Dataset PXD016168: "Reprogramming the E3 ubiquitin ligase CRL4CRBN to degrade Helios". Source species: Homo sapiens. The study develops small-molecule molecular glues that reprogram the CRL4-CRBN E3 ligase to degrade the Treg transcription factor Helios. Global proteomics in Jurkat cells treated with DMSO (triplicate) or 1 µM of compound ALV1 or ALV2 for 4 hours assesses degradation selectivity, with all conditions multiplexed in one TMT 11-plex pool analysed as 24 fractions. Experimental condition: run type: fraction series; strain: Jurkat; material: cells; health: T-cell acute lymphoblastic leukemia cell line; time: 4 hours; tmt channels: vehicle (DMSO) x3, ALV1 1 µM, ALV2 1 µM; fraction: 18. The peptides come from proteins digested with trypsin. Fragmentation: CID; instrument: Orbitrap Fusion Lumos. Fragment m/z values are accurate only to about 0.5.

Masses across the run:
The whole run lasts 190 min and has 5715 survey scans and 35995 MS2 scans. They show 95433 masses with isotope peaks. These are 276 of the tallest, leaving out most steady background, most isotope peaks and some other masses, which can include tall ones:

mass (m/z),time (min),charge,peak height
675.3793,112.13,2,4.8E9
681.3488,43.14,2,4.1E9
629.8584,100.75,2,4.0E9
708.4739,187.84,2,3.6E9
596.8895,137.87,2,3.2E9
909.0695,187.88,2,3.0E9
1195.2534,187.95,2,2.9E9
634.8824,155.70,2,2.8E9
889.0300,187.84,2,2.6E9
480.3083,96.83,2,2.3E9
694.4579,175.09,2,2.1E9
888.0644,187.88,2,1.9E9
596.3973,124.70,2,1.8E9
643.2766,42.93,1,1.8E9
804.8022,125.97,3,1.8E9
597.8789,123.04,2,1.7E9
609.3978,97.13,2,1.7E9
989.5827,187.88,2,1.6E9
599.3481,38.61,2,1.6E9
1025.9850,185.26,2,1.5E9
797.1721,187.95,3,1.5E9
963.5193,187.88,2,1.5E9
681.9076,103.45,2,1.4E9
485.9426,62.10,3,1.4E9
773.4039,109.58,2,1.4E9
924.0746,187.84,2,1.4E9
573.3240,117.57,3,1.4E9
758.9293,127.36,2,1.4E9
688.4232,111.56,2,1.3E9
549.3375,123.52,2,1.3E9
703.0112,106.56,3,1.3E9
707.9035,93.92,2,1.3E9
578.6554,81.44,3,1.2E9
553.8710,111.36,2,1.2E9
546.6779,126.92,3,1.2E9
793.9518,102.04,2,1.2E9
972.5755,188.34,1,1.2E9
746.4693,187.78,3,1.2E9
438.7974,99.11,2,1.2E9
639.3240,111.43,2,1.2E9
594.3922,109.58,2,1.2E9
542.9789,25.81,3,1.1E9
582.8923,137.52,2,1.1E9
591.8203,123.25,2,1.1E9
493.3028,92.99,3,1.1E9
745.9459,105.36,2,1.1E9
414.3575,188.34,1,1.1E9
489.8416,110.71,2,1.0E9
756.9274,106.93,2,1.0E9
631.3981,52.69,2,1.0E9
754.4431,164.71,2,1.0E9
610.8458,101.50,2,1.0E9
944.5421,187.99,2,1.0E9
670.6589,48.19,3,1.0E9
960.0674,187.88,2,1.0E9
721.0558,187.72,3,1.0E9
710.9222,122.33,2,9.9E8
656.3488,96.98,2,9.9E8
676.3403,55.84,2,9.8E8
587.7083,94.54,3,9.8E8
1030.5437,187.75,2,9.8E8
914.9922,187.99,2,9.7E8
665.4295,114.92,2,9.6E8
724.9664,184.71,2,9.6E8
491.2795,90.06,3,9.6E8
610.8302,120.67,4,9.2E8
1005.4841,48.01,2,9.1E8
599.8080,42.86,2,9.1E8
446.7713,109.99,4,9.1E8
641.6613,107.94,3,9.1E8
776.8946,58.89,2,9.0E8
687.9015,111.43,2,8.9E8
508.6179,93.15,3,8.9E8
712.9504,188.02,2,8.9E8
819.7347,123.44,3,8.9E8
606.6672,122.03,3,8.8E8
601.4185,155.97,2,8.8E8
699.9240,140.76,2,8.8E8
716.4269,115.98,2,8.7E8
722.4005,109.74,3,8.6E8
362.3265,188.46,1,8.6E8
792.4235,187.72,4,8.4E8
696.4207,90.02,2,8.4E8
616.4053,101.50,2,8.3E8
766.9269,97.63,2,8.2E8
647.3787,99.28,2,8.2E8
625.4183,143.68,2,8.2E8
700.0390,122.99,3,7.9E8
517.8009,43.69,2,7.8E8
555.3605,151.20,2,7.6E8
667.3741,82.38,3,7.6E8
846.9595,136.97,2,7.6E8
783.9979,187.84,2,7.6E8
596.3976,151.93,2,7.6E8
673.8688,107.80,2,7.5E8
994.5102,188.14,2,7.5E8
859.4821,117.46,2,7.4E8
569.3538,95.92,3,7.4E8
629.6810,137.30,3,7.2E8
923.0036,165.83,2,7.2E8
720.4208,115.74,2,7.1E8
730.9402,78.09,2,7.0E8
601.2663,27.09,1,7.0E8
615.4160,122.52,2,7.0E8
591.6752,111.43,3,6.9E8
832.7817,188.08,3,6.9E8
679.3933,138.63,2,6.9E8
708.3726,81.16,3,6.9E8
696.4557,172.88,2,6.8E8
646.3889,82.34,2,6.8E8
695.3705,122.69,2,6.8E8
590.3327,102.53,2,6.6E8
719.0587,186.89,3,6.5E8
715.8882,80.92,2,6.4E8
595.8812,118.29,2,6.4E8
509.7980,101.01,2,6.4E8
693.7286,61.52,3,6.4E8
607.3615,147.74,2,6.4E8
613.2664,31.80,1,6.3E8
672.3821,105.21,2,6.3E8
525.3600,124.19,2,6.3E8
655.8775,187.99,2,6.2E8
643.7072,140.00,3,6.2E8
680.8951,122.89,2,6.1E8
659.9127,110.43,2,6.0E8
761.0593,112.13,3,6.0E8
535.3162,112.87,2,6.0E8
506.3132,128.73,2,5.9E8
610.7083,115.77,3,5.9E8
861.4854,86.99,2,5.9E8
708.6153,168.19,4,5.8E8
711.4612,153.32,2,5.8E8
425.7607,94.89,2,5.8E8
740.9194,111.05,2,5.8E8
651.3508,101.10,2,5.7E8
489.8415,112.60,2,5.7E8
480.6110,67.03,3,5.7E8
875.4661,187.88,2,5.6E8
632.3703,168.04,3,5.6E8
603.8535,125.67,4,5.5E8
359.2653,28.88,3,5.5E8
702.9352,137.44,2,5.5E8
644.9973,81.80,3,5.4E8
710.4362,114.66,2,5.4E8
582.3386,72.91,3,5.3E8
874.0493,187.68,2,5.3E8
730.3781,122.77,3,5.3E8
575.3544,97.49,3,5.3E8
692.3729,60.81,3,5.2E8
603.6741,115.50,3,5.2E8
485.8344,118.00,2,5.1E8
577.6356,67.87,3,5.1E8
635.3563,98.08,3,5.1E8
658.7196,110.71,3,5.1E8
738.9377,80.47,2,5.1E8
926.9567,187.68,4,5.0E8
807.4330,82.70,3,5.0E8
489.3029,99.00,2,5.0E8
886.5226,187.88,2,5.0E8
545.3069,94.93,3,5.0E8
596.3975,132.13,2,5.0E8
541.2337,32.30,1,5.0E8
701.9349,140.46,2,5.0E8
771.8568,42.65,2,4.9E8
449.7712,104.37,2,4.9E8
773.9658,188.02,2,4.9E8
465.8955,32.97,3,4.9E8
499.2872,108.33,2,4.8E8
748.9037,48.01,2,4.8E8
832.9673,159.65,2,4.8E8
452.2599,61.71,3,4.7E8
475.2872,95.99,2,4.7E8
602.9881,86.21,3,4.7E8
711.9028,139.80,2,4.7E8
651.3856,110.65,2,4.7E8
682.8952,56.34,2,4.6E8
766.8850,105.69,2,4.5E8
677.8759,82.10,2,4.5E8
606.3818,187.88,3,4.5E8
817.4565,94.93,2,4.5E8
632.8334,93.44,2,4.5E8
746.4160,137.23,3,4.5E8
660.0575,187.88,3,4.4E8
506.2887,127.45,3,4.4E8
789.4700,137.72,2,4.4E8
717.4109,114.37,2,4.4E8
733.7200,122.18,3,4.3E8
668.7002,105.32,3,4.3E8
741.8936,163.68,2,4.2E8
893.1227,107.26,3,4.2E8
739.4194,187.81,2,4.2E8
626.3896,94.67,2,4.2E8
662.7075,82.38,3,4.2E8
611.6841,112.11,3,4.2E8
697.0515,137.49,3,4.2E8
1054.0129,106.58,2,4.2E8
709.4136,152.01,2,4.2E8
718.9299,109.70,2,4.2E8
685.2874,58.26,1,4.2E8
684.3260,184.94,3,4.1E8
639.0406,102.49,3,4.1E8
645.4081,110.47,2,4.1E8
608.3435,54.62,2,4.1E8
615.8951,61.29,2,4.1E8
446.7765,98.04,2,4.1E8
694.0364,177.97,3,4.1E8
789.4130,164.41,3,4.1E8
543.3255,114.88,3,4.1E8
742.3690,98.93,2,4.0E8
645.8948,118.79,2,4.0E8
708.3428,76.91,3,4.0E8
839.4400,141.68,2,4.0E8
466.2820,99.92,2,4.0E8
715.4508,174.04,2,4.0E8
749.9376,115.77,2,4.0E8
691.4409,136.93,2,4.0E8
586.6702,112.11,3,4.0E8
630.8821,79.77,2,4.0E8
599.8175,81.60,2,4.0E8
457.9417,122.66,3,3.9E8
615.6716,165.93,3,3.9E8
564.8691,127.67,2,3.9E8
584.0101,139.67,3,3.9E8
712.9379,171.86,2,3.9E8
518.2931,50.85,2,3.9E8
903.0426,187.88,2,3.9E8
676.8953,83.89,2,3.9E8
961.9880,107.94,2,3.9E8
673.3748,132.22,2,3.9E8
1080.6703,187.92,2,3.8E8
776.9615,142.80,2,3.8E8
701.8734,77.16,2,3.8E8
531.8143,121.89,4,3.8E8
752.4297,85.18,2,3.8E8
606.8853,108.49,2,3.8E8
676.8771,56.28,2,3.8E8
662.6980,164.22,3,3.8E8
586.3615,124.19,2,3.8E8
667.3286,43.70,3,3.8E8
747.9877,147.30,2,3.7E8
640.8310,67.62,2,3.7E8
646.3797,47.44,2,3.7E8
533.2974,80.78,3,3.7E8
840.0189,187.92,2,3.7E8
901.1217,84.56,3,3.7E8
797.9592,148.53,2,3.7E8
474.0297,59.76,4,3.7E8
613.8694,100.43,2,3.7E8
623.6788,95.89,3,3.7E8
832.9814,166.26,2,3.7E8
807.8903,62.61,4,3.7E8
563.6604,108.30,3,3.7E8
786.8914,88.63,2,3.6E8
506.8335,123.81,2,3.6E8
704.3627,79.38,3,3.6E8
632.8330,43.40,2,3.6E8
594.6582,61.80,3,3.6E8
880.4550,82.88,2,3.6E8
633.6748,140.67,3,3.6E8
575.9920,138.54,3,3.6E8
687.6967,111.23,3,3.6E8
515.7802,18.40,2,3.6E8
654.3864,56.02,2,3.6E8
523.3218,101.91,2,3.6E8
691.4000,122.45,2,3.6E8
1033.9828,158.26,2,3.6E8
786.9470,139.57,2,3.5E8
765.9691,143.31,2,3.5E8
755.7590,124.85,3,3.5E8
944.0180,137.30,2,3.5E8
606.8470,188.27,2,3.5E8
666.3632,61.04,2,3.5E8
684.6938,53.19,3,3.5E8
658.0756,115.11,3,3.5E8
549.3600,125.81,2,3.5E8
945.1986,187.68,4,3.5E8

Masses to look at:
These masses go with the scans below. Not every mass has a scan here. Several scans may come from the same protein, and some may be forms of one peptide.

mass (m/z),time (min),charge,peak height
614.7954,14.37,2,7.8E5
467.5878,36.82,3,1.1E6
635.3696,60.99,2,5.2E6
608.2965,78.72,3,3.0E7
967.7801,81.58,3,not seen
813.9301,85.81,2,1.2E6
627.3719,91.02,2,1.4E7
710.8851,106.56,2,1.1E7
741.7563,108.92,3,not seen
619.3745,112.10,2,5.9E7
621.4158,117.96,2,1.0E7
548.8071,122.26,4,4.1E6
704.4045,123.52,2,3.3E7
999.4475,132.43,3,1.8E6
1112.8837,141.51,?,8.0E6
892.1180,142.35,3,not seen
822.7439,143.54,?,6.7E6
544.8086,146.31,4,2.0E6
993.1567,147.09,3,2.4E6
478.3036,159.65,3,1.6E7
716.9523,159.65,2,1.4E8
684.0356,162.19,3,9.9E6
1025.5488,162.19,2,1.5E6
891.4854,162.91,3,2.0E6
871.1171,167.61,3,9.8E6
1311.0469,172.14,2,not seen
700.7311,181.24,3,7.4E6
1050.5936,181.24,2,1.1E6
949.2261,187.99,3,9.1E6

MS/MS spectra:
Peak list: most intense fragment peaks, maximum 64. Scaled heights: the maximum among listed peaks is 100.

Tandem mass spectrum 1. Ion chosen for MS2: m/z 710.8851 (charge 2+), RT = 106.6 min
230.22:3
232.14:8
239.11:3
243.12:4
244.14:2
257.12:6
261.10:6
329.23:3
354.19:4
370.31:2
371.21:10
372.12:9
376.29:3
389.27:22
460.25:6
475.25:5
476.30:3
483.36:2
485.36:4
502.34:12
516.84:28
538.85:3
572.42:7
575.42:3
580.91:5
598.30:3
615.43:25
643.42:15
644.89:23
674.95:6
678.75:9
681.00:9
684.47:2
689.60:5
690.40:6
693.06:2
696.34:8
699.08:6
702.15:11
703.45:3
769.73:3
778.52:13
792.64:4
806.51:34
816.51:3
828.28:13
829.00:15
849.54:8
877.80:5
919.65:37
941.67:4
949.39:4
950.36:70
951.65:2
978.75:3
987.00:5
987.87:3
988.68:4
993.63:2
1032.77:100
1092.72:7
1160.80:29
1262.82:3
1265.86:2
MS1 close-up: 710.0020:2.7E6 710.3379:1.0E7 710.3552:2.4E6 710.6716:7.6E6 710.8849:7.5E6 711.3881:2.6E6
Identified fragments:
* 261.10 = y2 +QN
* 389.27 = y3 +Q
* 502.34 = y4 +I
* 615.43 = y5 +L
* 778.52 = y6 +Y
* 849.54 = y7 +A
* 572.42 = b3 +(tmt)-DQV
* 643.42 = b4 +A
* 806.51 = b5 +Y
* 919.65 = b6 +L
* 1032.77 = b7 +I
* 1160.80 = b8 +Q
* 243.12 = y2-18
* 371.21 = y3-18
* 485.36 = y4-17
* 598.30 = y5-17
* 702.15 = prec-18^2
Best match: (tmt)-DQVAYLIQQN, probability 99%
Protein: Importin subunit alpha-3 (KPNA4, O00629)

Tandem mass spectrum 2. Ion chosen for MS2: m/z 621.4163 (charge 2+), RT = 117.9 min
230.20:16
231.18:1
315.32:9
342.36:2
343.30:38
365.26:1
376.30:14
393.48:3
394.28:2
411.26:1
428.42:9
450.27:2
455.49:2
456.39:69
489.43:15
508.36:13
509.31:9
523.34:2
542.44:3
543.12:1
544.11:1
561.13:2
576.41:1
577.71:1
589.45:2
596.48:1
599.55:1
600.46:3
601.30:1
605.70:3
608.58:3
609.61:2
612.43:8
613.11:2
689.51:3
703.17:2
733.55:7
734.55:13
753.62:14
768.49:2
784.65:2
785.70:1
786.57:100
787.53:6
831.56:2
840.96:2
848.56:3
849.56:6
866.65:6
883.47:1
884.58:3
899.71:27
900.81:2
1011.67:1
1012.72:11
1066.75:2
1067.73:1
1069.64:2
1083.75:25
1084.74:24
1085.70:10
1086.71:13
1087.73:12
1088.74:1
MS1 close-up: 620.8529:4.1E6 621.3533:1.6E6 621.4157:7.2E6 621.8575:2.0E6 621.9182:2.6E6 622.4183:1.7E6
Identified fragments:
* 376.30 = y1 +K(tmt)
* 489.43 = y2 +I
* 689.51 = y4 +AE
* 786.57 = y5 +P
* 899.71 = y6 +L
* 343.30 = b1 +(tmt)-L
* 456.39 = b2 +L
* 753.62 = b5 +PAE
* 866.65 = b6 +I
* 600.46 = y3-18
* 848.56 = b6-18
* 849.56 = b6-17
* 315.32 = a1
* 428.42 = a2
* 612.43 = prec-18^2
* 601.30 = y3-18 iso1
* 787.53 = y5 iso1
* 900.81 = y6 iso1
Best match: (tmt)-LLPAEIK(tmt), probability 95%
Protein: Serine/threonine-protein kinase 33 (STK33, Q9BYT3)

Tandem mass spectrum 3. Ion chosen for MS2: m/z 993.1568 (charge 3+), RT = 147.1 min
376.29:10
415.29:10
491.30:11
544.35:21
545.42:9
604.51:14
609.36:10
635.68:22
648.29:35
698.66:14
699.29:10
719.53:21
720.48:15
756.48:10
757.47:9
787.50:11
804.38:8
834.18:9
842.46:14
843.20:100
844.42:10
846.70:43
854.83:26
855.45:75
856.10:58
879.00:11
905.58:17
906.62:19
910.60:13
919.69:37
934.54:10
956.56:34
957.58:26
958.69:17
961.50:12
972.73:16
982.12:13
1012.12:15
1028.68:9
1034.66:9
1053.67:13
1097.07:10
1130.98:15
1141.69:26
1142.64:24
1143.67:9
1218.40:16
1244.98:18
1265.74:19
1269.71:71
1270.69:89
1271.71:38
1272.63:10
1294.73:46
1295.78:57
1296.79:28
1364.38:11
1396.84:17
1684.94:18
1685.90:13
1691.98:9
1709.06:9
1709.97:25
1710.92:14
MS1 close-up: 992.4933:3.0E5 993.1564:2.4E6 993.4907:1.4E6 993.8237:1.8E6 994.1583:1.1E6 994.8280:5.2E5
Identified fragments:
* 376.29 = y1 +K(tmt)
* 491.30 = y2 +D
* 604.51 = y3 +L
* 719.53 = y4 +D
* 905.58 = y5 +W
* 1034.66 = y6 +E
* 1294.73 = y8 +PY
* 698.66 = y9^2 +T
* 415.29 = b3 +(tmt)-AGG
* 544.35 = b4 +E
* 756.48 = b6 +PD
* 956.56 = b8 +SL
* 1141.69 = b10 +GQ
* 1269.71 = b11 +Q
* 635.68 = b11^2
* 842.46 = b15^2
* 972.73 = b17^2 +PY
* 545.42 = b4 iso1
* 957.58 = b8 iso1
* 1142.64 = b10 iso1
Best match: (tmt)-AGGEPDSLGQQPTDTPYEWDLDK(tmt), probability 99%
Protein: 17S U2 SnRNP complex component HTATSF1 (HTATSF1, O43719)

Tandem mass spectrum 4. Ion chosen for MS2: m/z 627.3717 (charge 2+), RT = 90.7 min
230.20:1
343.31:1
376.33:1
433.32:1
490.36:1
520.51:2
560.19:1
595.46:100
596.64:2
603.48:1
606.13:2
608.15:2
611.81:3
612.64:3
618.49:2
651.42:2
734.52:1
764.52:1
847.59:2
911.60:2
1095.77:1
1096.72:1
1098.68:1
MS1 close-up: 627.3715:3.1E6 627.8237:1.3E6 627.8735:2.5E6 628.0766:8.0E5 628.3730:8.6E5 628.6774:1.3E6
Identified fragments:
* 376.33 = y1 +K(tmt)
* 433.32 = y2 +G
* 490.36 = b2 +(tmt)-LM(ox)
* 603.48 = b3 +L
* 734.52 = b4 +M
* 618.49 = prec-18^2
Best match: (tmt)-LM(ox)LMSGK(tmt), probability 90%
Protein: E3 ubiquitin-protein ligase RNF213 (RNF213, Q63HN8)

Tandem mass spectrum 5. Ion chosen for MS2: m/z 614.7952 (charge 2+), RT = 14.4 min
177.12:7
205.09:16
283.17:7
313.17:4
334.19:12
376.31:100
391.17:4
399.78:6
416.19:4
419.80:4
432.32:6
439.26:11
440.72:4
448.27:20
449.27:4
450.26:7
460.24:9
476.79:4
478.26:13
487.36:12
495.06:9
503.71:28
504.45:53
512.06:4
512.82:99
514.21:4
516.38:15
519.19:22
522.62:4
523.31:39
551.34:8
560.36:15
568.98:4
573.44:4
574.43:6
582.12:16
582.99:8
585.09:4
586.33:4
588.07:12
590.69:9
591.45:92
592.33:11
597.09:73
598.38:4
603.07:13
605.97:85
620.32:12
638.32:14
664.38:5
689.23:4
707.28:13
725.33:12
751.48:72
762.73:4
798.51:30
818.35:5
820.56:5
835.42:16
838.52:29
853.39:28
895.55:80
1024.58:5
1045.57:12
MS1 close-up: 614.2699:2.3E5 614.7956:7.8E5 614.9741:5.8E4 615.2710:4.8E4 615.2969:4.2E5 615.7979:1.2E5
Identified fragments:
* 376.31 = y1 +K(tmt)
* 504.45 = y2 +Q
* 591.45 = y3 +S
* 751.48 = y4 +C(cam)
* 838.52 = y5 +S
* 419.80 = y5^2
* 895.55 = y6 +G
* 448.27 = y6^2
* 1024.58 = y7 +E
* 512.82 = y7^2
* 205.09 = b2 +GF
* 334.19 = b3 +E
* 391.17 = b4 +G
* 478.26 = b5 +S
* 638.32 = b6 +C(cam)
* 725.33 = b7 +S
* 853.39 = b8 +Q
* 487.36 = y2-17
* 573.44 = y3-18
* 574.43 = y3-17
* 820.56 = y5-18
* 439.26 = y6-18^2
* 460.24 = b5-18
* 620.32 = b6-18
* 707.28 = b7-18
* 835.42 = b8-18
* 177.12 = a2
* 450.26 = a5
* 605.97 = prec-18^2
* 592.33 = y3 iso1
Best match: GFEGSC(cam)SQK(tmt), probability 99%
Protein: 17S U2 SnRNP complex component HTATSF1 (HTATSF1, O43719)

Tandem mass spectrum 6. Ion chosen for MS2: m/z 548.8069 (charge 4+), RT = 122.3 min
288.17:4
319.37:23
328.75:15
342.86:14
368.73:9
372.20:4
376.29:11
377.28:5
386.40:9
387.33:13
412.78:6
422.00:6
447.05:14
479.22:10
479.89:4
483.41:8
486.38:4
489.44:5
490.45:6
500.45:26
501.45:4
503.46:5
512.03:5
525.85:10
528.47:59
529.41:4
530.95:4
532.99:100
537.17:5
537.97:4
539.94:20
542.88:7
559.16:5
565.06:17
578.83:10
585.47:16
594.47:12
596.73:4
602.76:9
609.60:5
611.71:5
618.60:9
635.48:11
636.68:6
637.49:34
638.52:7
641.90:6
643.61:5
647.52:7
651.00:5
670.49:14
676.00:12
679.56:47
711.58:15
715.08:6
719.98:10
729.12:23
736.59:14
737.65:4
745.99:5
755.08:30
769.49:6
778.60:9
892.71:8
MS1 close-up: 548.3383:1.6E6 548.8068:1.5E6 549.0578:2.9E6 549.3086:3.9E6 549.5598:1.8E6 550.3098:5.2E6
Identified fragments:
* 288.17 = y2 +LR
* 387.33 = y3 +V
* 500.45 = y4 +L
* 637.49 = y5 +H
* 319.37 = y5^2
* 736.59 = y6 +V
* 892.71 = y8 +GV
* 447.05 = y8^2
* 503.46 = y9^2 +I
* 618.60 = y11^2 +ET
* 676.00 = y12^2 +D
* 711.58 = y13^2 +A
* 755.08 = y14^2 +S
* 490.45 = b2 +(tmt)-M(ox)L
* 342.86 = b4^2 +GH
* 386.40 = b5^2 +S
* 479.22 = b7^2 +AD
* 594.47 = b9^2 +ET
* 651.00 = b10^2 +I
* 679.56 = b11^2 +G
* 729.12 = b12^2 +V
* 778.60 = b13^2 +V
* 483.41 = y4-17
* 585.47 = b9-18^2
* 670.49 = b11-18^2
* 719.98 = b12-18^2
* 501.45 = y4 iso1
* 638.52 = y5 iso1
* 737.65 = y6 iso1
Best match: (tmt)-M(ox)LGHSADETIGVVHLVLR, probability 99%
Protein: E3 ubiquitin-protein ligase RNF213 (RNF213, Q63HN8)

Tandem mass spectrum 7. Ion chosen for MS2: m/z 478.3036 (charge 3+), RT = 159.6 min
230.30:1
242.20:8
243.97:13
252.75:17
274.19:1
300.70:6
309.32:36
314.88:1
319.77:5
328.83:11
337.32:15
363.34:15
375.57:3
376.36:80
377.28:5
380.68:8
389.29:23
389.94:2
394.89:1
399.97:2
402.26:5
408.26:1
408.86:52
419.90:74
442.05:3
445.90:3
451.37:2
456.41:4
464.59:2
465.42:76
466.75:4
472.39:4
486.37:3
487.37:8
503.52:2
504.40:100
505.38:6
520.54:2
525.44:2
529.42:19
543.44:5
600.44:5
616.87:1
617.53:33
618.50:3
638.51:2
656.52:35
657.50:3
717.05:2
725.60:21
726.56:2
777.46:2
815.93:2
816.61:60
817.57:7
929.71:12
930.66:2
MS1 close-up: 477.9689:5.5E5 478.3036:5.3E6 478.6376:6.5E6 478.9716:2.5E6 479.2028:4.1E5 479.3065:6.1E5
Identified fragments:
* 376.36 = y1 +K(tmt)
* 504.40 = y2 +Q
* 252.75 = y2^2
* 617.53 = y3 +L
* 309.32 = y3^2
* 389.29 = y4^2 +C(cam)
* 445.90 = y5^2 +L
* 456.41 = b2 +(tmt)-LL
* 543.44 = b3 +S
* 656.52 = b4 +L
* 328.83 = b4^2
* 816.61 = b5 +C(cam)
* 408.86 = b5^2
* 929.71 = b6 +L
* 465.42 = b6^2
* 529.42 = b7^2 +Q
* 486.37 = y2-18
* 487.37 = y2-17
* 600.44 = y3-17
* 319.77 = b4-18^2
* 472.39 = prec-18^3
* 377.28 = y1 iso1
* 505.38 = y2 iso1
* 618.50 = y3 iso1
* 657.50 = b4 iso1
* 817.57 = b5 iso1
* 930.66 = b6 iso1
Best match: (tmt)-LLSLC(cam)LQK(tmt), probability 99%
Protein: STE20/SPS1-related proline-alanine-rich protein kinase (STK39, Q9UEW8)

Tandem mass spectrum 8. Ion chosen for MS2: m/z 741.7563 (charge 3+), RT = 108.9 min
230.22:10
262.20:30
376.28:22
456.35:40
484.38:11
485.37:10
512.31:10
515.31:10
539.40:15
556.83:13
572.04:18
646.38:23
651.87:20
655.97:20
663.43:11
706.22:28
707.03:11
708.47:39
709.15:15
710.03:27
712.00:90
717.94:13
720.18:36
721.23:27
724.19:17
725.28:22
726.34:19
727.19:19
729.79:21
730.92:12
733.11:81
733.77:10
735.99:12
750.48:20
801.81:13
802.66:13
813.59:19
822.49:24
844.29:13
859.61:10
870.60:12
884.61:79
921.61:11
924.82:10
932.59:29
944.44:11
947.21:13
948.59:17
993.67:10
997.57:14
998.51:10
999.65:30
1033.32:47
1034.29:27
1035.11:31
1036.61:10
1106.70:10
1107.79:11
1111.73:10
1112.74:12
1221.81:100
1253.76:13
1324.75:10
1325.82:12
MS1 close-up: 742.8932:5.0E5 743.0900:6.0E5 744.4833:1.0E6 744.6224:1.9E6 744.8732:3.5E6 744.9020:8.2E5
Identified fragments:
* 262.20 = y2 +SR
* 456.35 = y4 +PP
* 813.59 = y5 +K(tmt)
* 999.65 = y6 +W
* 1112.74 = y7 +L
* 947.21 = y15^2
* 646.38 = b4
* 948.59 = b8
* 1111.73 = b9 +Y
* 706.22 = b11^2 +LW
* 884.61 = b12^2 +K(tmt)
* 708.47 = y10-18^2
* 859.61 = b7-18
* 735.99 = prec-18^3
Best match: (tmt)-TLTTGSSAYLWK(tmt)PPSR, probability 99%
Protein: FYVE and coiled-coil domain-containing protein 1 (FYCO1, Q9BQS8)

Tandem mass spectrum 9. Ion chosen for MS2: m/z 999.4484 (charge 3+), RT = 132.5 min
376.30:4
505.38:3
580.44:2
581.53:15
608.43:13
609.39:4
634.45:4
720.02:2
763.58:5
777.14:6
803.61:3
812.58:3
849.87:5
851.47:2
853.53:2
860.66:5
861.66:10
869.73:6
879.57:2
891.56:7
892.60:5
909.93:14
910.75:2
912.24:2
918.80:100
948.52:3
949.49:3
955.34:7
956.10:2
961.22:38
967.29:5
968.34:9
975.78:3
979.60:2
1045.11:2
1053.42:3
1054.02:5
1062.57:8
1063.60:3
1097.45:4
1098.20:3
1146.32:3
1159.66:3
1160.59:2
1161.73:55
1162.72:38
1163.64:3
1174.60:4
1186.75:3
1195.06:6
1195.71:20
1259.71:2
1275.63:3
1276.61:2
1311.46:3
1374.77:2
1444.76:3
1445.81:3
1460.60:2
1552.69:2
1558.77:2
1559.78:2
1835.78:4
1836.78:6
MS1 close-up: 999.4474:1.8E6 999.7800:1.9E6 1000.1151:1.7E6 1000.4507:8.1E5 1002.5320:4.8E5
Identified fragments:
* 376.30 = y1 +K(tmt)
* 505.38 = y2 +E
* 634.45 = y3 +E
* 1174.60 = y7
* 1275.63 = y8 +T
* 720.02 = y9^2 +Y
* 1552.69 = y10 +N
* 777.14 = y10^2
* 812.58 = y11^2 +A
* 1835.78 = y13 +PD
* 918.80 = y13^2
* 968.34 = y14^2 +V
* 1195.06 = y18^2
* 608.43 = b3 +(tmt)-SYQ
* 891.56 = b5 +PW
* 948.52 = b6 +G
* 1062.57 = b7 +N
* 1161.73 = b8 +V
* 581.53 = b8^2
* 1444.76 = b11 +PDA
* 1558.77 = b12 +N
* 861.66 = b13^2 +Y
* 803.61 = y11-18^2
* 1146.32 = y18-98^2
* 580.44 = a3
* 609.39 = b3 iso1
* 1063.60 = b7 iso1
* 1162.72 = b8 iso1
* 1276.61 = y8 iso1
* 1445.81 = b11 iso1
* 1559.78 = b12 iso1
Best match: (tmt)-SYQPWGNVPDANYTS(ph)DEEEEK(tmt), probability 85%
Protein: Serine/threonine-protein kinase 33 (STK33, Q9BYT3)

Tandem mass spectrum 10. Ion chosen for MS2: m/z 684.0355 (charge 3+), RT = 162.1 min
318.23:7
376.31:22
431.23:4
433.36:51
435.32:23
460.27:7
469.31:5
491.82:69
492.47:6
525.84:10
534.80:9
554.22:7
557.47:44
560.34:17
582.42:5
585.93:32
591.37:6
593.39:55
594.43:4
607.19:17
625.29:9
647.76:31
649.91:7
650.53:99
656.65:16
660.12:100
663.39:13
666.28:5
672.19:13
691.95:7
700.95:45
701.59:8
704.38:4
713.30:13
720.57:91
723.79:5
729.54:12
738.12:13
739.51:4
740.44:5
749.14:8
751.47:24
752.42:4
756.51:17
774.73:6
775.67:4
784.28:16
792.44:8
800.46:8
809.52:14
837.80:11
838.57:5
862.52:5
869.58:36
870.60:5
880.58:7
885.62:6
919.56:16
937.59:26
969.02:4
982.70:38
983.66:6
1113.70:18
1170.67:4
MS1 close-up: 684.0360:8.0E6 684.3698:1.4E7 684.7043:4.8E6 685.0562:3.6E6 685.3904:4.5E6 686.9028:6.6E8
Identified fragments:
* 376.31 = y1 +K(tmt)
* 433.36 = y2 +G
* 593.39 = y3 +C(cam)
* 751.47 = y5 +TG
* 880.58 = y6 +E
* 937.59 = y7 +G
* 469.31 = y7^2
* 534.80 = y8^2 +M
* 591.37 = y9^2 +I
* 647.76 = y10^2 +I
* 560.34 = b3 +(tmt)-C(cam)GI
* 756.51 = b5 +PV
* 869.58 = b6 +I
* 435.32 = b6^2
* 982.70 = b7 +I
* 491.82 = b7^2
* 1113.70 = b8 +M
* 557.47 = b8^2
* 1170.67 = b9 +G
* 585.93 = b9^2
* 700.95 = b11^2 +ET
* 729.54 = b12^2 +G
* 809.52 = b13^2 +C(cam)
* 837.80 = b14^2 +G
* 862.52 = y6-18
* 919.56 = y7-18
* 460.27 = y7-18^2
* 525.84 = y8-18^2
* 582.42 = y9-18^2
* 691.95 = b11-18^2
* 720.57 = b12-18^2
* 800.46 = b13-18^2
* 650.53 = b10^2 or y4
* 594.43 = y3 iso1
* 752.42 = y5 iso1
* 870.60 = b6 iso1
* 983.66 = b7 iso1
Best match: (tmt)-C(cam)GIPVIIMGETGC(cam)GK(tmt), probability 99%
Protein: E3 ubiquitin-protein ligase RNF213 (RNF213, Q63HN8)

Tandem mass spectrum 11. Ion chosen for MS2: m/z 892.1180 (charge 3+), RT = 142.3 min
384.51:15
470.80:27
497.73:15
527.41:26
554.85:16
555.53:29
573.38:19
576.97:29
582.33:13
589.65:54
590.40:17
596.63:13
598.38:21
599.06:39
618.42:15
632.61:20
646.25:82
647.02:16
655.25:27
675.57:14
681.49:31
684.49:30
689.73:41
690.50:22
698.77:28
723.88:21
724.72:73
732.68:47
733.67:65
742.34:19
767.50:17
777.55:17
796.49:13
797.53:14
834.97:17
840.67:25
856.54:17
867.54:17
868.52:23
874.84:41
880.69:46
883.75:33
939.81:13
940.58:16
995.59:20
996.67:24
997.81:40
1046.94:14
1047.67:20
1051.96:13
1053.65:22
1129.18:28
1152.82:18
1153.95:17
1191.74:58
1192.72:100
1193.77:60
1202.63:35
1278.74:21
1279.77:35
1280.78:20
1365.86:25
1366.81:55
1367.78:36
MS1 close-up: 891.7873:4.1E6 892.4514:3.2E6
Identified fragments:
* 582.33 = y4
* 681.49 = y5 +V
* 796.49 = y6 +D
* 867.54 = y7 +A
* 995.59 = y8 +Q
* 1191.74 = y10 +PV
* 596.63 = y10^2
* 1278.74 = y11 +S
* 1365.86 = y12 +S
* 1051.96 = y19^2
* 573.38 = b3 +(tmt)-LDD
* 767.50 = b5 +GH
* 384.51 = b5^2
* 880.69 = b6 +L
* 599.06 = b9^2 +NN(deam)S
* 742.34 = b12^2 +LSS
* 840.67 = b14^2 +PV
* 997.81 = b17^2 +QAD
* 733.67 = b12-18^2
* 555.53 = b8^2 or b3-18
Best match: (tmt)-LDDGHLNN(deam)SLSSPVQADVYFPR, probability 65%; or (tmt)-LDDGHLN(deam)NSLSSPVQADVYFPR, probability 10%; or (tmt)-LDDGHLNNSLSSPVQ(deam)ADVYFPR, probability 10%
These differ only in where the modification sits.
Protein: Galectin-related protein (LGALSL, Q3ZCW2)

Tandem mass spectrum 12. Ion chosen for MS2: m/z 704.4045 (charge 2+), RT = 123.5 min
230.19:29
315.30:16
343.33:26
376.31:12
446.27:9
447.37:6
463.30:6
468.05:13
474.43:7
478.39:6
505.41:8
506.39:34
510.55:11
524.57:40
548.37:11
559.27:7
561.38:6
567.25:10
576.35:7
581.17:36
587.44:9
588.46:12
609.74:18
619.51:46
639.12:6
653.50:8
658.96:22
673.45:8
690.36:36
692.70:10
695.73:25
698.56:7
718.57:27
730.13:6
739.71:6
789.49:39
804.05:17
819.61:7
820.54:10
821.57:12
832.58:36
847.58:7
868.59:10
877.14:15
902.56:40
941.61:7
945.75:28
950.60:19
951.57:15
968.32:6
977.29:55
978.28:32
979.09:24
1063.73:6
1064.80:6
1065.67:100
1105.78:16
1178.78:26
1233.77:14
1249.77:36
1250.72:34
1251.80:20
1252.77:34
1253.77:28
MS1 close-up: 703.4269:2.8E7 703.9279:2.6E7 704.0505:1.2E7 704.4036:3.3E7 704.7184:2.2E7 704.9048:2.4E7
Identified fragments:
* 463.30 = y3 +C(cam)QR
* 576.35 = y4 +L
* 690.36 = y5 +N
* 789.49 = y6 +V
* 902.56 = y7 +L
* 1065.67 = y8 +Y
* 343.33 = b1 +(tmt)-L
* 506.39 = b2 +Y
* 619.51 = b3 +L
* 718.57 = b4 +V
* 832.58 = b5 +N
* 945.75 = b6 +L
* 1105.78 = b7 +C(cam)
* 1233.77 = b8 +Q
* 446.27 = y3-17
* 559.27 = y4-17
* 673.45 = y5-17
* 315.30 = a1
* 478.39 = a2
* 695.73 = prec-18^2
Best match: (tmt)-LYLVNLC(cam)QR, probability 99%
Protein: E3 ubiquitin-protein ligase RNF213 (RNF213, Q63HN8)

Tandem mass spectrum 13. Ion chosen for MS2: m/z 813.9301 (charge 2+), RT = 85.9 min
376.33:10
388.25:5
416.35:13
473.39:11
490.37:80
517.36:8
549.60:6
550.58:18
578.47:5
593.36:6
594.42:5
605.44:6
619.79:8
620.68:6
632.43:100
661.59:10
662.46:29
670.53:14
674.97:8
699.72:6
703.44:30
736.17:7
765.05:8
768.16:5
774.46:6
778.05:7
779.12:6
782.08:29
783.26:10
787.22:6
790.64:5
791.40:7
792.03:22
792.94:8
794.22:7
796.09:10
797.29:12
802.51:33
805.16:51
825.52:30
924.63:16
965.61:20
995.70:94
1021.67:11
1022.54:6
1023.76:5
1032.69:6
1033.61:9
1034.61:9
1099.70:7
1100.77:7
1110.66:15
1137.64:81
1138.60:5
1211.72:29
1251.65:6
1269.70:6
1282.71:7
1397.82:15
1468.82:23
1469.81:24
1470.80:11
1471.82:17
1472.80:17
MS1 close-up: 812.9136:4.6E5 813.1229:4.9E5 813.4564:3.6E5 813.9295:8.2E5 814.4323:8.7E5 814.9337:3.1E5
Identified fragments:
* 376.33 = y1 +K(tmt)
* 490.37 = y2 +N
* 605.44 = y3 +D
* 662.46 = y4 +G
* 825.52 = y5 +Y
* 924.63 = y6 +V
* 995.70 = y7 +A
* 1110.66 = y8 +D
* 1211.72 = y9 +T
* 416.35 = b1 +(tmt)-W
* 517.36 = b2 +T
* 632.43 = b3 +D
* 703.44 = b4 +A
* 802.51 = b5 +V
* 965.61 = b6 +Y
* 1137.64 = b8 +GD
* 1251.65 = b9 +N
* 473.39 = y2-17
* 388.25 = a1
* 774.46 = a5
* 805.16 = prec-18^2
* 1138.60 = b8 iso1
Best match: (tmt)-WTDAVYGDNK(tmt), probability 99%
Protein: 5'-3' DNA helicase ZGRF1 (ZGRF1, Q86YA3)

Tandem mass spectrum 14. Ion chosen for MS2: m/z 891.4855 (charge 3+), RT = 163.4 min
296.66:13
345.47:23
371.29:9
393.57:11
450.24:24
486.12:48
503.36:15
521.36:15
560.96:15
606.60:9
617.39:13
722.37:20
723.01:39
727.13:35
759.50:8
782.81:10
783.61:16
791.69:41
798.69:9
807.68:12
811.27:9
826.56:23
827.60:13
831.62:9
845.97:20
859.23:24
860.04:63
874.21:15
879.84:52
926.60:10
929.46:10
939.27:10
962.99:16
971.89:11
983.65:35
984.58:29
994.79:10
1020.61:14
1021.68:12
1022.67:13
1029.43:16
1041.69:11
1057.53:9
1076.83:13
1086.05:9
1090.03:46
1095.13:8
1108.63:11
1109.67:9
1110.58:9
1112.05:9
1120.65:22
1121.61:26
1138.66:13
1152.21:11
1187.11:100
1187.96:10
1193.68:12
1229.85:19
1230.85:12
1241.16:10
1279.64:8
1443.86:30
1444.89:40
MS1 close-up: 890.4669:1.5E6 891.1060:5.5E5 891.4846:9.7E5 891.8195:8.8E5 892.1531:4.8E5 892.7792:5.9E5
Identified fragments:
* 926.60 = y8
* 983.65 = y9 +G
* 1120.65 = y10 +H
* 560.96 = y10^2
* 617.39 = y11^2 +L
* 1443.86 = y13 +PL
* 722.37 = y13^2
* 1090.03 = y21^2
* 727.13 = y21^3
* 759.50 = y22^3 +P
* 1187.11 = y23^2 +P
* 791.69 = y23^3
* 486.12 = b8^2
* 1041.69 = b9 +A
* 1229.85 = b11 +ST
* 845.97 = b15^2
* 874.21 = b16^2 +G
* 1230.85 = b11 iso1
Best match: (tmt)-APPPPPLAASTPLLHGEFGSYPAR, probability 90%
Protein: Sphingosine kinase 2 (SPHK2, Q9NRA0)

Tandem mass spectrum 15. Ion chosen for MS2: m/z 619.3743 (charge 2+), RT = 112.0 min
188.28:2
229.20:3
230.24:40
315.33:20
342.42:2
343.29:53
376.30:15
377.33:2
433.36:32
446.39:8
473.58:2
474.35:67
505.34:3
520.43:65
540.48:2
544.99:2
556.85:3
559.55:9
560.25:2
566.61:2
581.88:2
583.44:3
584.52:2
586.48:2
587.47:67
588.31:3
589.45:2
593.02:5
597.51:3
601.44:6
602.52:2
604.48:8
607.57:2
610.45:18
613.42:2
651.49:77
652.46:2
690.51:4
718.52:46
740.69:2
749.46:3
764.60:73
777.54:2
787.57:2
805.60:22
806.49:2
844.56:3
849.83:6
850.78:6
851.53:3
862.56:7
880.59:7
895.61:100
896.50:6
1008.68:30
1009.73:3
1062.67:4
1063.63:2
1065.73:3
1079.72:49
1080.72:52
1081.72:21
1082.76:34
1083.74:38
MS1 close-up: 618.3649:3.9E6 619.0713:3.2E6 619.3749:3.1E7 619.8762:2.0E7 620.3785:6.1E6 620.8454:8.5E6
Relative to scan 4, this peptide measures about 15.99 Da lighter. Shared peaks include that scan's y1 and y2. Shifted by that mass: scan 4's b2 to 474.35, b3 to 587.47, b4 to 718.52.
Identified fragments:
* 376.30 = y1 +K(tmt)
* 433.36 = y2 +G
* 520.43 = y3 +S
* 651.49 = y4 +M
* 764.60 = y5 +L
* 895.61 = y6 +M
* 343.29 = b1 +(tmt)-L
* 474.35 = b2 +M
* 587.47 = b3 +L
* 718.52 = b4 +M
* 805.60 = b5 +S
* 862.56 = b6 +G
* 787.57 = b5-18
* 844.56 = b6-18
* 315.33 = a1
* 446.39 = a2
* 559.55 = a3
* 690.51 = a4
* 777.54 = a5
* 610.45 = prec-18^2
* 377.33 = y1 iso1
* 588.31 = b3 iso1
* 652.46 = y4 iso1
* 806.49 = b5 iso1
* 896.50 = y6 iso1
Best match: (tmt)-LMLMSGK(tmt), probability 99%
Protein: E3 ubiquitin-protein ligase RNF213 (RNF213, Q63HN8)

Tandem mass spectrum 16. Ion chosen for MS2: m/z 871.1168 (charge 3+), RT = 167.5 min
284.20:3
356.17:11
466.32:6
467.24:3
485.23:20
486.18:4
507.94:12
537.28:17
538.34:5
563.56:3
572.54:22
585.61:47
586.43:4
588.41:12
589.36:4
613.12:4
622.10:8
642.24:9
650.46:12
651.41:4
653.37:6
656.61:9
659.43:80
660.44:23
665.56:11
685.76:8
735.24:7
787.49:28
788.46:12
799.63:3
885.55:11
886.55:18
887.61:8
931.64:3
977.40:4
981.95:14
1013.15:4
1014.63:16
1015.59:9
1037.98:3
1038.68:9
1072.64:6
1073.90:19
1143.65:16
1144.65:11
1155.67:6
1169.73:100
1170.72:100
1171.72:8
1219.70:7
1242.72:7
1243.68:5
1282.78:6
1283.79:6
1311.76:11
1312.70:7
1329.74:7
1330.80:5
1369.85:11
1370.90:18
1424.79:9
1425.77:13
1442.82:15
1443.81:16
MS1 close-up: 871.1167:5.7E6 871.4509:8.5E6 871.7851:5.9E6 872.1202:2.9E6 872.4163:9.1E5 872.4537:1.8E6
Identified fragments:
* 466.32 = y3 +YQR
* 537.28 = y4 +A
* 650.46 = y5 +L
* 787.49 = y6 +H
* 886.55 = y7 +V
* 1072.64 = y8 +W
* 1169.73 = y9 +P
* 585.61 = y9^2
* 1282.78 = y10 +L
* 642.24 = y10^2
* 1369.85 = y11 +S
* 685.76 = y11^2
* 735.24 = y12^2 +V
* 799.63 = y13^2 +E
* 588.41 = b4
* 659.43 = b5 +A
* 885.55 = b7 +PE
* 1014.63 = b8 +E
* 507.94 = b8^2
* 1143.65 = b9 +E
* 572.54 = b9^2
* 1242.72 = b10 +V
* 622.10 = b10^2
* 1329.74 = b11 +S
* 665.56 = b11^2
* 1442.82 = b12 +L
* 981.95 = b16^2
* 1037.98 = b17^2 +L
* 1073.90 = b18^2 +A
* 1311.76 = b11-18
* 656.61 = b11-18^2
* 1424.79 = b12-18
* 538.34 = y4 iso1
* 589.36 = b4 iso1
* 651.41 = y5 iso1
* 660.44 = b5 iso1
* 788.46 = y6 iso1
* 887.61 = y7 iso1
* 1015.59 = b8 iso1
* 1144.65 = b9 iso1
* 1243.68 = b10 iso1
* 1283.79 = y10 iso1
* 1312.70 = b11-18 iso1
* 1330.80 = b11 iso1
* 1443.81 = b12 iso1
Best match: (tmt)-AASEAPEEEVSLPWVHLAYQR, probability 99%
Protein: E3 ubiquitin-protein ligase RNF213 (RNF213, Q63HN8)

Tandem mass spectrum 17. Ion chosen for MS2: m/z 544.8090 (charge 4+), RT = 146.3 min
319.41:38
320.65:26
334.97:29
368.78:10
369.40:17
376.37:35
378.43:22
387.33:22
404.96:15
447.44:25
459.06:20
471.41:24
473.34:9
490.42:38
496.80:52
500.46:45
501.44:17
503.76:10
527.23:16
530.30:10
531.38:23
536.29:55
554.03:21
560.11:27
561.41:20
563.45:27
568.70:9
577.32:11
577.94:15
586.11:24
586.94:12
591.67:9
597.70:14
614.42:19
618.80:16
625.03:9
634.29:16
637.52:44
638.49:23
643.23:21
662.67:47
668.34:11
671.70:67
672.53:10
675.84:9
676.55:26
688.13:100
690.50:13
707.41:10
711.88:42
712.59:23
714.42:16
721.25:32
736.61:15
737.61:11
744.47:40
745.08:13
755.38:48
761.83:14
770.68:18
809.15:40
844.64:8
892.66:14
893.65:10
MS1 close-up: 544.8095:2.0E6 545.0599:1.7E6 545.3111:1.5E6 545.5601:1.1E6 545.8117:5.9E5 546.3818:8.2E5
Against scan 6, this peptide measures about 15.99 Da lighter. Recurring here: that scan's y3, y4, y5, y5^2, y6 and y8. Moved by the same mass, divided by the ion's charge: scan 6's b4^2 to 334.97, b5^2 to 378.43, b7^2 to 471.41, b10^2 to 643.23, b11^2 to 671.70.
Identified fragments:
* 387.33 = y3 +VLR
* 500.46 = y4 +L
* 637.52 = y5 +H
* 319.41 = y5^2
* 736.61 = y6 +V
* 892.66 = y8 +GV
* 554.03 = y10^2 +TI
* 531.38 = b3 +(tmt)-MLG
* 334.97 = b4^2 +H
* 378.43 = b5^2 +S
* 471.41 = b7^2 +AD
* 643.23 = b10^2 +ETI
* 671.70 = b11^2 +G
* 721.25 = b12^2 +V
* 770.68 = b13^2 +V
* 668.34 = b4 or b17^3
* 711.88 = y13^2 or b12-18^2
* 755.38 = b5 or y14^2
* 501.44 = y4 iso1
* 638.49 = y5 iso1
* 893.65 = y8 iso1
Best match: (tmt)-MLGHSADETIGVVHLVLR, probability 99%
Protein: E3 ubiquitin-protein ligase RNF213 (RNF213, Q63HN8)

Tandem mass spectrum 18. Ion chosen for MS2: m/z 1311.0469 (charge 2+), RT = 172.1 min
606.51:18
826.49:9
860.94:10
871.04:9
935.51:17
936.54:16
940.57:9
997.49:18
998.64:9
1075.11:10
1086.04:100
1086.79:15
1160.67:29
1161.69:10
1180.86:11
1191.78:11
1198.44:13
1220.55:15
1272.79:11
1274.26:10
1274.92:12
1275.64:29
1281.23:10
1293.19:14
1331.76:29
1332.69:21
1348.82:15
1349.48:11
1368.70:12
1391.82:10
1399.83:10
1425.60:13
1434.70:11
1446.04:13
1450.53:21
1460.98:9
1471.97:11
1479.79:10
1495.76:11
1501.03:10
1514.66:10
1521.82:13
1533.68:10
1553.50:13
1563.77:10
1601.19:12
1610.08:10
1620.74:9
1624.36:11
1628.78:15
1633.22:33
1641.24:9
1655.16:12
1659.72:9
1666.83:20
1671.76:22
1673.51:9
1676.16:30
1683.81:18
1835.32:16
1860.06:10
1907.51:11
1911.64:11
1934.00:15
Identified fragments: nothing assigned
Best match: unassigned

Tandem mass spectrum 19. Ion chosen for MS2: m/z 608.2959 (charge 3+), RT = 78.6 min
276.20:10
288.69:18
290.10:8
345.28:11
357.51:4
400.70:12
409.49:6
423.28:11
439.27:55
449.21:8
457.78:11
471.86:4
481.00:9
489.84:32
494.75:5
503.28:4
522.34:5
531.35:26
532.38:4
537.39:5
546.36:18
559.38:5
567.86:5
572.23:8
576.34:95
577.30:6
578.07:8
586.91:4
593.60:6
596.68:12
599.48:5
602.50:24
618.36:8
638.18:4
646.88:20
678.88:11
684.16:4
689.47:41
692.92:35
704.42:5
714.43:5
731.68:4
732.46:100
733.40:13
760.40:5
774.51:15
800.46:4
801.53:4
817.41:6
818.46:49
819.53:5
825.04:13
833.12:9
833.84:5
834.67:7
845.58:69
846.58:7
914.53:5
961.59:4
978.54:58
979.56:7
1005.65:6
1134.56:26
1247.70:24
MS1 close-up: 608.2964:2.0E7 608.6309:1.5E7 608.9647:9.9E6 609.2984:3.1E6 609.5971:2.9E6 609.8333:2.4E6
Identified fragments:
* 276.20 = y2 +TR
* 439.27 = y3 +Y
* 576.34 = y4 +H
* 288.69 = y4^2
* 689.47 = y5 +L
* 345.28 = y5^2
* 818.46 = y6 +E
* 978.54 = y7 +C(cam)
* 489.84 = y7^2
* 546.36 = y8^2 +I
* 646.88 = y10^2 +SN
* 531.35 = b2 +(tmt)-WD
* 618.36 = b3 +S
* 732.46 = b4 +N
* 845.58 = b5 +I
* 423.28 = b5^2
* 1005.65 = b6 +C(cam)
* 1134.56 = b7 +E
* 567.86 = b7^2
* 1247.70 = b8 +L
* 692.92 = b9^2 +H
* 774.51 = b10^2 +Y
* 825.04 = b11^2 +T
* 800.46 = y6-18
* 400.70 = y6-18^2
* 481.00 = y7-18^2
* 537.39 = y8-18^2
* 714.43 = b4-18
* 602.50 = prec-18^3
* 532.38 = b2 iso1
* 577.30 = y4 iso1
* 733.40 = b4 iso1
* 819.53 = y6 iso1
* 846.58 = b5 iso1
* 979.56 = y7 iso1
Best match: (tmt)-WDSNIC(cam)ELHYTR, probability 99%
Protein: E3 ubiquitin-protein ligase RNF213 (RNF213, Q63HN8)

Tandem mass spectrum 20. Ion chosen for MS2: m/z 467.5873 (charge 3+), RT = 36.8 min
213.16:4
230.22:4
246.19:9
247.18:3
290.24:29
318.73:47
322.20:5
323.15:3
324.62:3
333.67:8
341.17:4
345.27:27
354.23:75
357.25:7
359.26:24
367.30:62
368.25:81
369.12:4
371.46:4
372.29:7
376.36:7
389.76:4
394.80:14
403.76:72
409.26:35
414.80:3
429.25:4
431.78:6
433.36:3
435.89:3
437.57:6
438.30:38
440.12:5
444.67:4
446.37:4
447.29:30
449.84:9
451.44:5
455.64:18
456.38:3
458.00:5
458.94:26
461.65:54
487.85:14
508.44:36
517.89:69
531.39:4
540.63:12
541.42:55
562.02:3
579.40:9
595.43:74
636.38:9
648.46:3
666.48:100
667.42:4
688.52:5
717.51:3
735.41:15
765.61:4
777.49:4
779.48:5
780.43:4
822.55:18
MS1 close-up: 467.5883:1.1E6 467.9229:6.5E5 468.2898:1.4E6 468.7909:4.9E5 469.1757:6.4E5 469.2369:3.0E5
Identified fragments:
* 322.20 = y2 +FR
* 409.26 = y3 +S
* 508.44 = y4 +V
* 595.43 = y5 +S
* 666.48 = y6 +A
* 765.61 = y7 +V
* 822.55 = y8 +G
* 517.89 = y10^2 +PD
* 367.30 = b1 +(tmt)-H
* 579.40 = b3 +PD
* 290.24 = b3^2
* 636.38 = b4 +G
* 318.73 = b4^2
* 735.41 = b5 +V
* 368.25 = b5^2
* 403.76 = b6^2 +A
* 447.29 = b7^2 +S
* 540.63 = b9^2 +VS
* 648.46 = y6-18
* 446.37 = b2-18
* 717.51 = b5-18
* 359.26 = b5-18^2
* 394.80 = b6-18^2
* 438.30 = b7-18^2
* 487.85 = b8-18^2
* 461.65 = prec-18^3
* 667.42 = y6 iso1
Best match: (tmt)-HPDGVASVSFR, probability 99%
Protein: 17S U2 SnRNP complex component HTATSF1 (HTATSF1, O43719)

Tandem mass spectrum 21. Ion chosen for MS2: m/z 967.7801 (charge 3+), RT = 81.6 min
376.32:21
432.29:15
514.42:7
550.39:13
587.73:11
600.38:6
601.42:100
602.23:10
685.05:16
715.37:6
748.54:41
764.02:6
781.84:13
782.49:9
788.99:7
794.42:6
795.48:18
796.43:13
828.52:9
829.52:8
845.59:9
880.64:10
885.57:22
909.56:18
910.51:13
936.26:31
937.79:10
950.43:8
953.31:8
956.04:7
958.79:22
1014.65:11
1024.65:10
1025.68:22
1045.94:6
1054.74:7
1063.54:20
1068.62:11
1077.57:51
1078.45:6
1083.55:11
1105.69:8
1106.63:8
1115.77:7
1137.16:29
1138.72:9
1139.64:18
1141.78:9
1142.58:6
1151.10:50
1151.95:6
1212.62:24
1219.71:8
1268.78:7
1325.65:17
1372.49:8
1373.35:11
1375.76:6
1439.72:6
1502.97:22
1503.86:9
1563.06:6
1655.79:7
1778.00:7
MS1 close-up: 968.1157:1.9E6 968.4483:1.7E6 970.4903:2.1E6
Identified fragments:
* 376.32 = y1 +K(tmt)
* 601.42 = y3 +PQ
* 748.54 = y4 +F
* 885.57 = y5 +H
* 1014.65 = y6 +E
* 1115.77 = y7 +T
* 1375.76 = y9 +EM
* 788.99 = y11^2 +NS
* 845.59 = y12^2 +L
* 1054.74 = y15^2 +C(cam)EE
* 1141.78 = y17^2 +SS
* 794.42 = b6
* 1083.55 = b8 +C(cam)E
* 1212.62 = b9 +E
* 1325.65 = b10 +L
* 1439.72 = b11 +N
* 764.02 = b12^2 +S
* 1655.79 = b13 +E
* 828.52 = b13^2
* 1077.57 = b17^2
* 1151.10 = b18^2 +F
* 1219.71 = y19-18^2
* 1068.62 = b17-18^2
* 602.23 = y3 iso1
Best match: (tmt)-SESSSSC(cam)EELNSEMTEHFPQK(tmt), probability 99%
Protein: 5'-3' DNA helicase ZGRF1 (ZGRF1, Q86YA3)

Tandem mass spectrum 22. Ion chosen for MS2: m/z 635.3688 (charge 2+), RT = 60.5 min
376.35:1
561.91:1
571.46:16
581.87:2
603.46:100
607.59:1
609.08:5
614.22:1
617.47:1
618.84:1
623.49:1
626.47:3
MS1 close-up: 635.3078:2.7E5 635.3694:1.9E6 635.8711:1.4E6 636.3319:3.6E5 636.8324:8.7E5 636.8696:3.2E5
Identified fragments:
* 603.46 = b3 +(tmt)-LM(ox)L
* 626.47 = prec-18^2
Best match: (tmt)-LM(ox)LM(ox)SGK(tmt), probability 80%
Protein: E3 ubiquitin-protein ligase RNF213 (RNF213, Q63HN8), if the peptide is right

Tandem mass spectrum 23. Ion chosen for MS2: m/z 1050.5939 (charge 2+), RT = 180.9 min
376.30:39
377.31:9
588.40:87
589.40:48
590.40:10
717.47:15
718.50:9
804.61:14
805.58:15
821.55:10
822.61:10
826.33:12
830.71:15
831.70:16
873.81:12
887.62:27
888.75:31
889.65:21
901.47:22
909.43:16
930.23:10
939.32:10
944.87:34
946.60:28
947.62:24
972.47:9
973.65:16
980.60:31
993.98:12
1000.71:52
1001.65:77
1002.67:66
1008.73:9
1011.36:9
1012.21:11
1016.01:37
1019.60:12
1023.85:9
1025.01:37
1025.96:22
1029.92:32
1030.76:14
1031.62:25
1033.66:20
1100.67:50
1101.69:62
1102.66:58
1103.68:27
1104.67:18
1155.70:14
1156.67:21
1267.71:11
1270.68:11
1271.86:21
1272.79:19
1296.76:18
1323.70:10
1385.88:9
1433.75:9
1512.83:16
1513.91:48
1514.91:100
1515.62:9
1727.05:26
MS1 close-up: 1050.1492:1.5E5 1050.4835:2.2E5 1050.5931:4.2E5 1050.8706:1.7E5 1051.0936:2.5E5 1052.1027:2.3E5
Identified fragments:
* 376.30 = y1 +K(tmt)
* 804.61 = y5
* 1100.67 = y8 +PQA
* 1270.68 = y10 +GI
* 717.47 = b4
* 830.71 = b5 +L
* 887.62 = b6 +G
* 1000.71 = b7 +I
* 1296.76 = b10 +PQA
* 1512.83 = b12 +TD
* 588.40 = y3 or a3
* 377.31 = y1 iso1
* 718.50 = b4 iso1
Best match: (tmt)-LC(cam)LTLGIPQATDPDK(tmt), probability 99%
Protein: E3 ubiquitin-protein ligase RNF213 (RNF213, Q63HN8)

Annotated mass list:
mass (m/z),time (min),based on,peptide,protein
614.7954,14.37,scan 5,GFEGSC(cam)SQK(tmt),HTATSF1
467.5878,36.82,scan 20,(tmt)-HPDGVASVSFR,HTATSF1
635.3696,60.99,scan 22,(tmt)-LM(ox)LM(ox)SGK(tmt) (uncertain),"RNF213, if the peptide is right"
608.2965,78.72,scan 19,(tmt)-WDSNIC(cam)ELHYTR,RNF213
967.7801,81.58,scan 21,(tmt)-SESSSSC(cam)EELNSEMTEHFPQK(tmt),ZGRF1
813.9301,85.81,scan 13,(tmt)-WTDAVYGDNK(tmt),ZGRF1
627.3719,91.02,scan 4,(tmt)-LM(ox)LMSGK(tmt),RNF213
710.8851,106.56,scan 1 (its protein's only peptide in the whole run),(tmt)-DQVAYLIQQN,KPNA4 (rests on one peptide)
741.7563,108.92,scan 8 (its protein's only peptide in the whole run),(tmt)-TLTTGSSAYLWK(tmt)PPSR,FYCO1 (rests on one peptide)
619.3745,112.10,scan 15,(tmt)-LMLMSGK(tmt),RNF213
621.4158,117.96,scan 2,(tmt)-LLPAEIK(tmt),STK33
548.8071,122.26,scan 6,(tmt)-M(ox)LGHSADETIGVVHLVLR,RNF213
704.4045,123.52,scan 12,(tmt)-LYLVNLC(cam)QR,RNF213
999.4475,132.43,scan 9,(tmt)-SYQPWGNVPDANYTS(ph)DEEEEK(tmt),STK33
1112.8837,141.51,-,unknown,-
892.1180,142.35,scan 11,(tmt)-LDDGHLNN(deam)SLSSPVQADVYFPR (site uncertain),LGALSL
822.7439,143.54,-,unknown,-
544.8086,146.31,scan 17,(tmt)-MLGHSADETIGVVHLVLR,RNF213
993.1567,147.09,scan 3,(tmt)-AGGEPDSLGQQPTDTPYEWDLDK(tmt),HTATSF1
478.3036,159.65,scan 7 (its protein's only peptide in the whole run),(tmt)-LLSLC(cam)LQK(tmt),STK39 (rests on one peptide)
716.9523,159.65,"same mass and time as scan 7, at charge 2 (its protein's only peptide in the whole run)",(tmt)-LLSLC(cam)LQK(tmt),STK39 (rests on one peptide)
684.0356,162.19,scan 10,(tmt)-C(cam)GIPVIIMGETGC(cam)GK(tmt),RNF213
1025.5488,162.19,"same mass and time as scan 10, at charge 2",(tmt)-C(cam)GIPVIIMGETGC(cam)GK(tmt),RNF213
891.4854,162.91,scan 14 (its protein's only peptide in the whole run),(tmt)-APPPPPLAASTPLLHGEFGSYPAR,SPHK2 (rests on one peptide)
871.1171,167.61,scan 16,(tmt)-AASEAPEEEVSLPWVHLAYQR,RNF213
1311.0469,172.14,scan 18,unknown,-
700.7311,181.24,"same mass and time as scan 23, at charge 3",(tmt)-LC(cam)LTLGIPQATDPDK(tmt),RNF213
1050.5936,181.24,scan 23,(tmt)-LC(cam)LTLGIPQATDPDK(tmt),RNF213
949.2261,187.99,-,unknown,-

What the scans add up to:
- Scans 2 and 9: 2 peptides of Serine/threonine-protein kinase 33 (STK33, Q9BYT3). These scans cover residues 427-447 and 476-482 of its 514 residues.
- Scans 3, 5 and 20: 3 peptides of 17S U2 SnRNP complex component HTATSF1 (HTATSF1, O43719). These scans cover residues 34-56, 310-320 and 475-483 of its 755 residues.
- Scans 4, 6, 10, 12, 15, 16, 17, 19 and 23: 7 peptides of E3 ubiquitin-protein ligase RNF213 (RNF213, Q63HN8). These scans cover residues 413-424, 674-682, 1592-1598, 2377-2391, 2412-2426, 3800-3820 and 4630-4647 of its 5207 residues. Scan 22 may belong here too.
- Scans 13 and 21: 2 peptides of 5'-3' DNA helicase ZGRF1 (ZGRF1, Q86YA3). These scans cover residues 261-281 and 650-659 of its 2104 residues.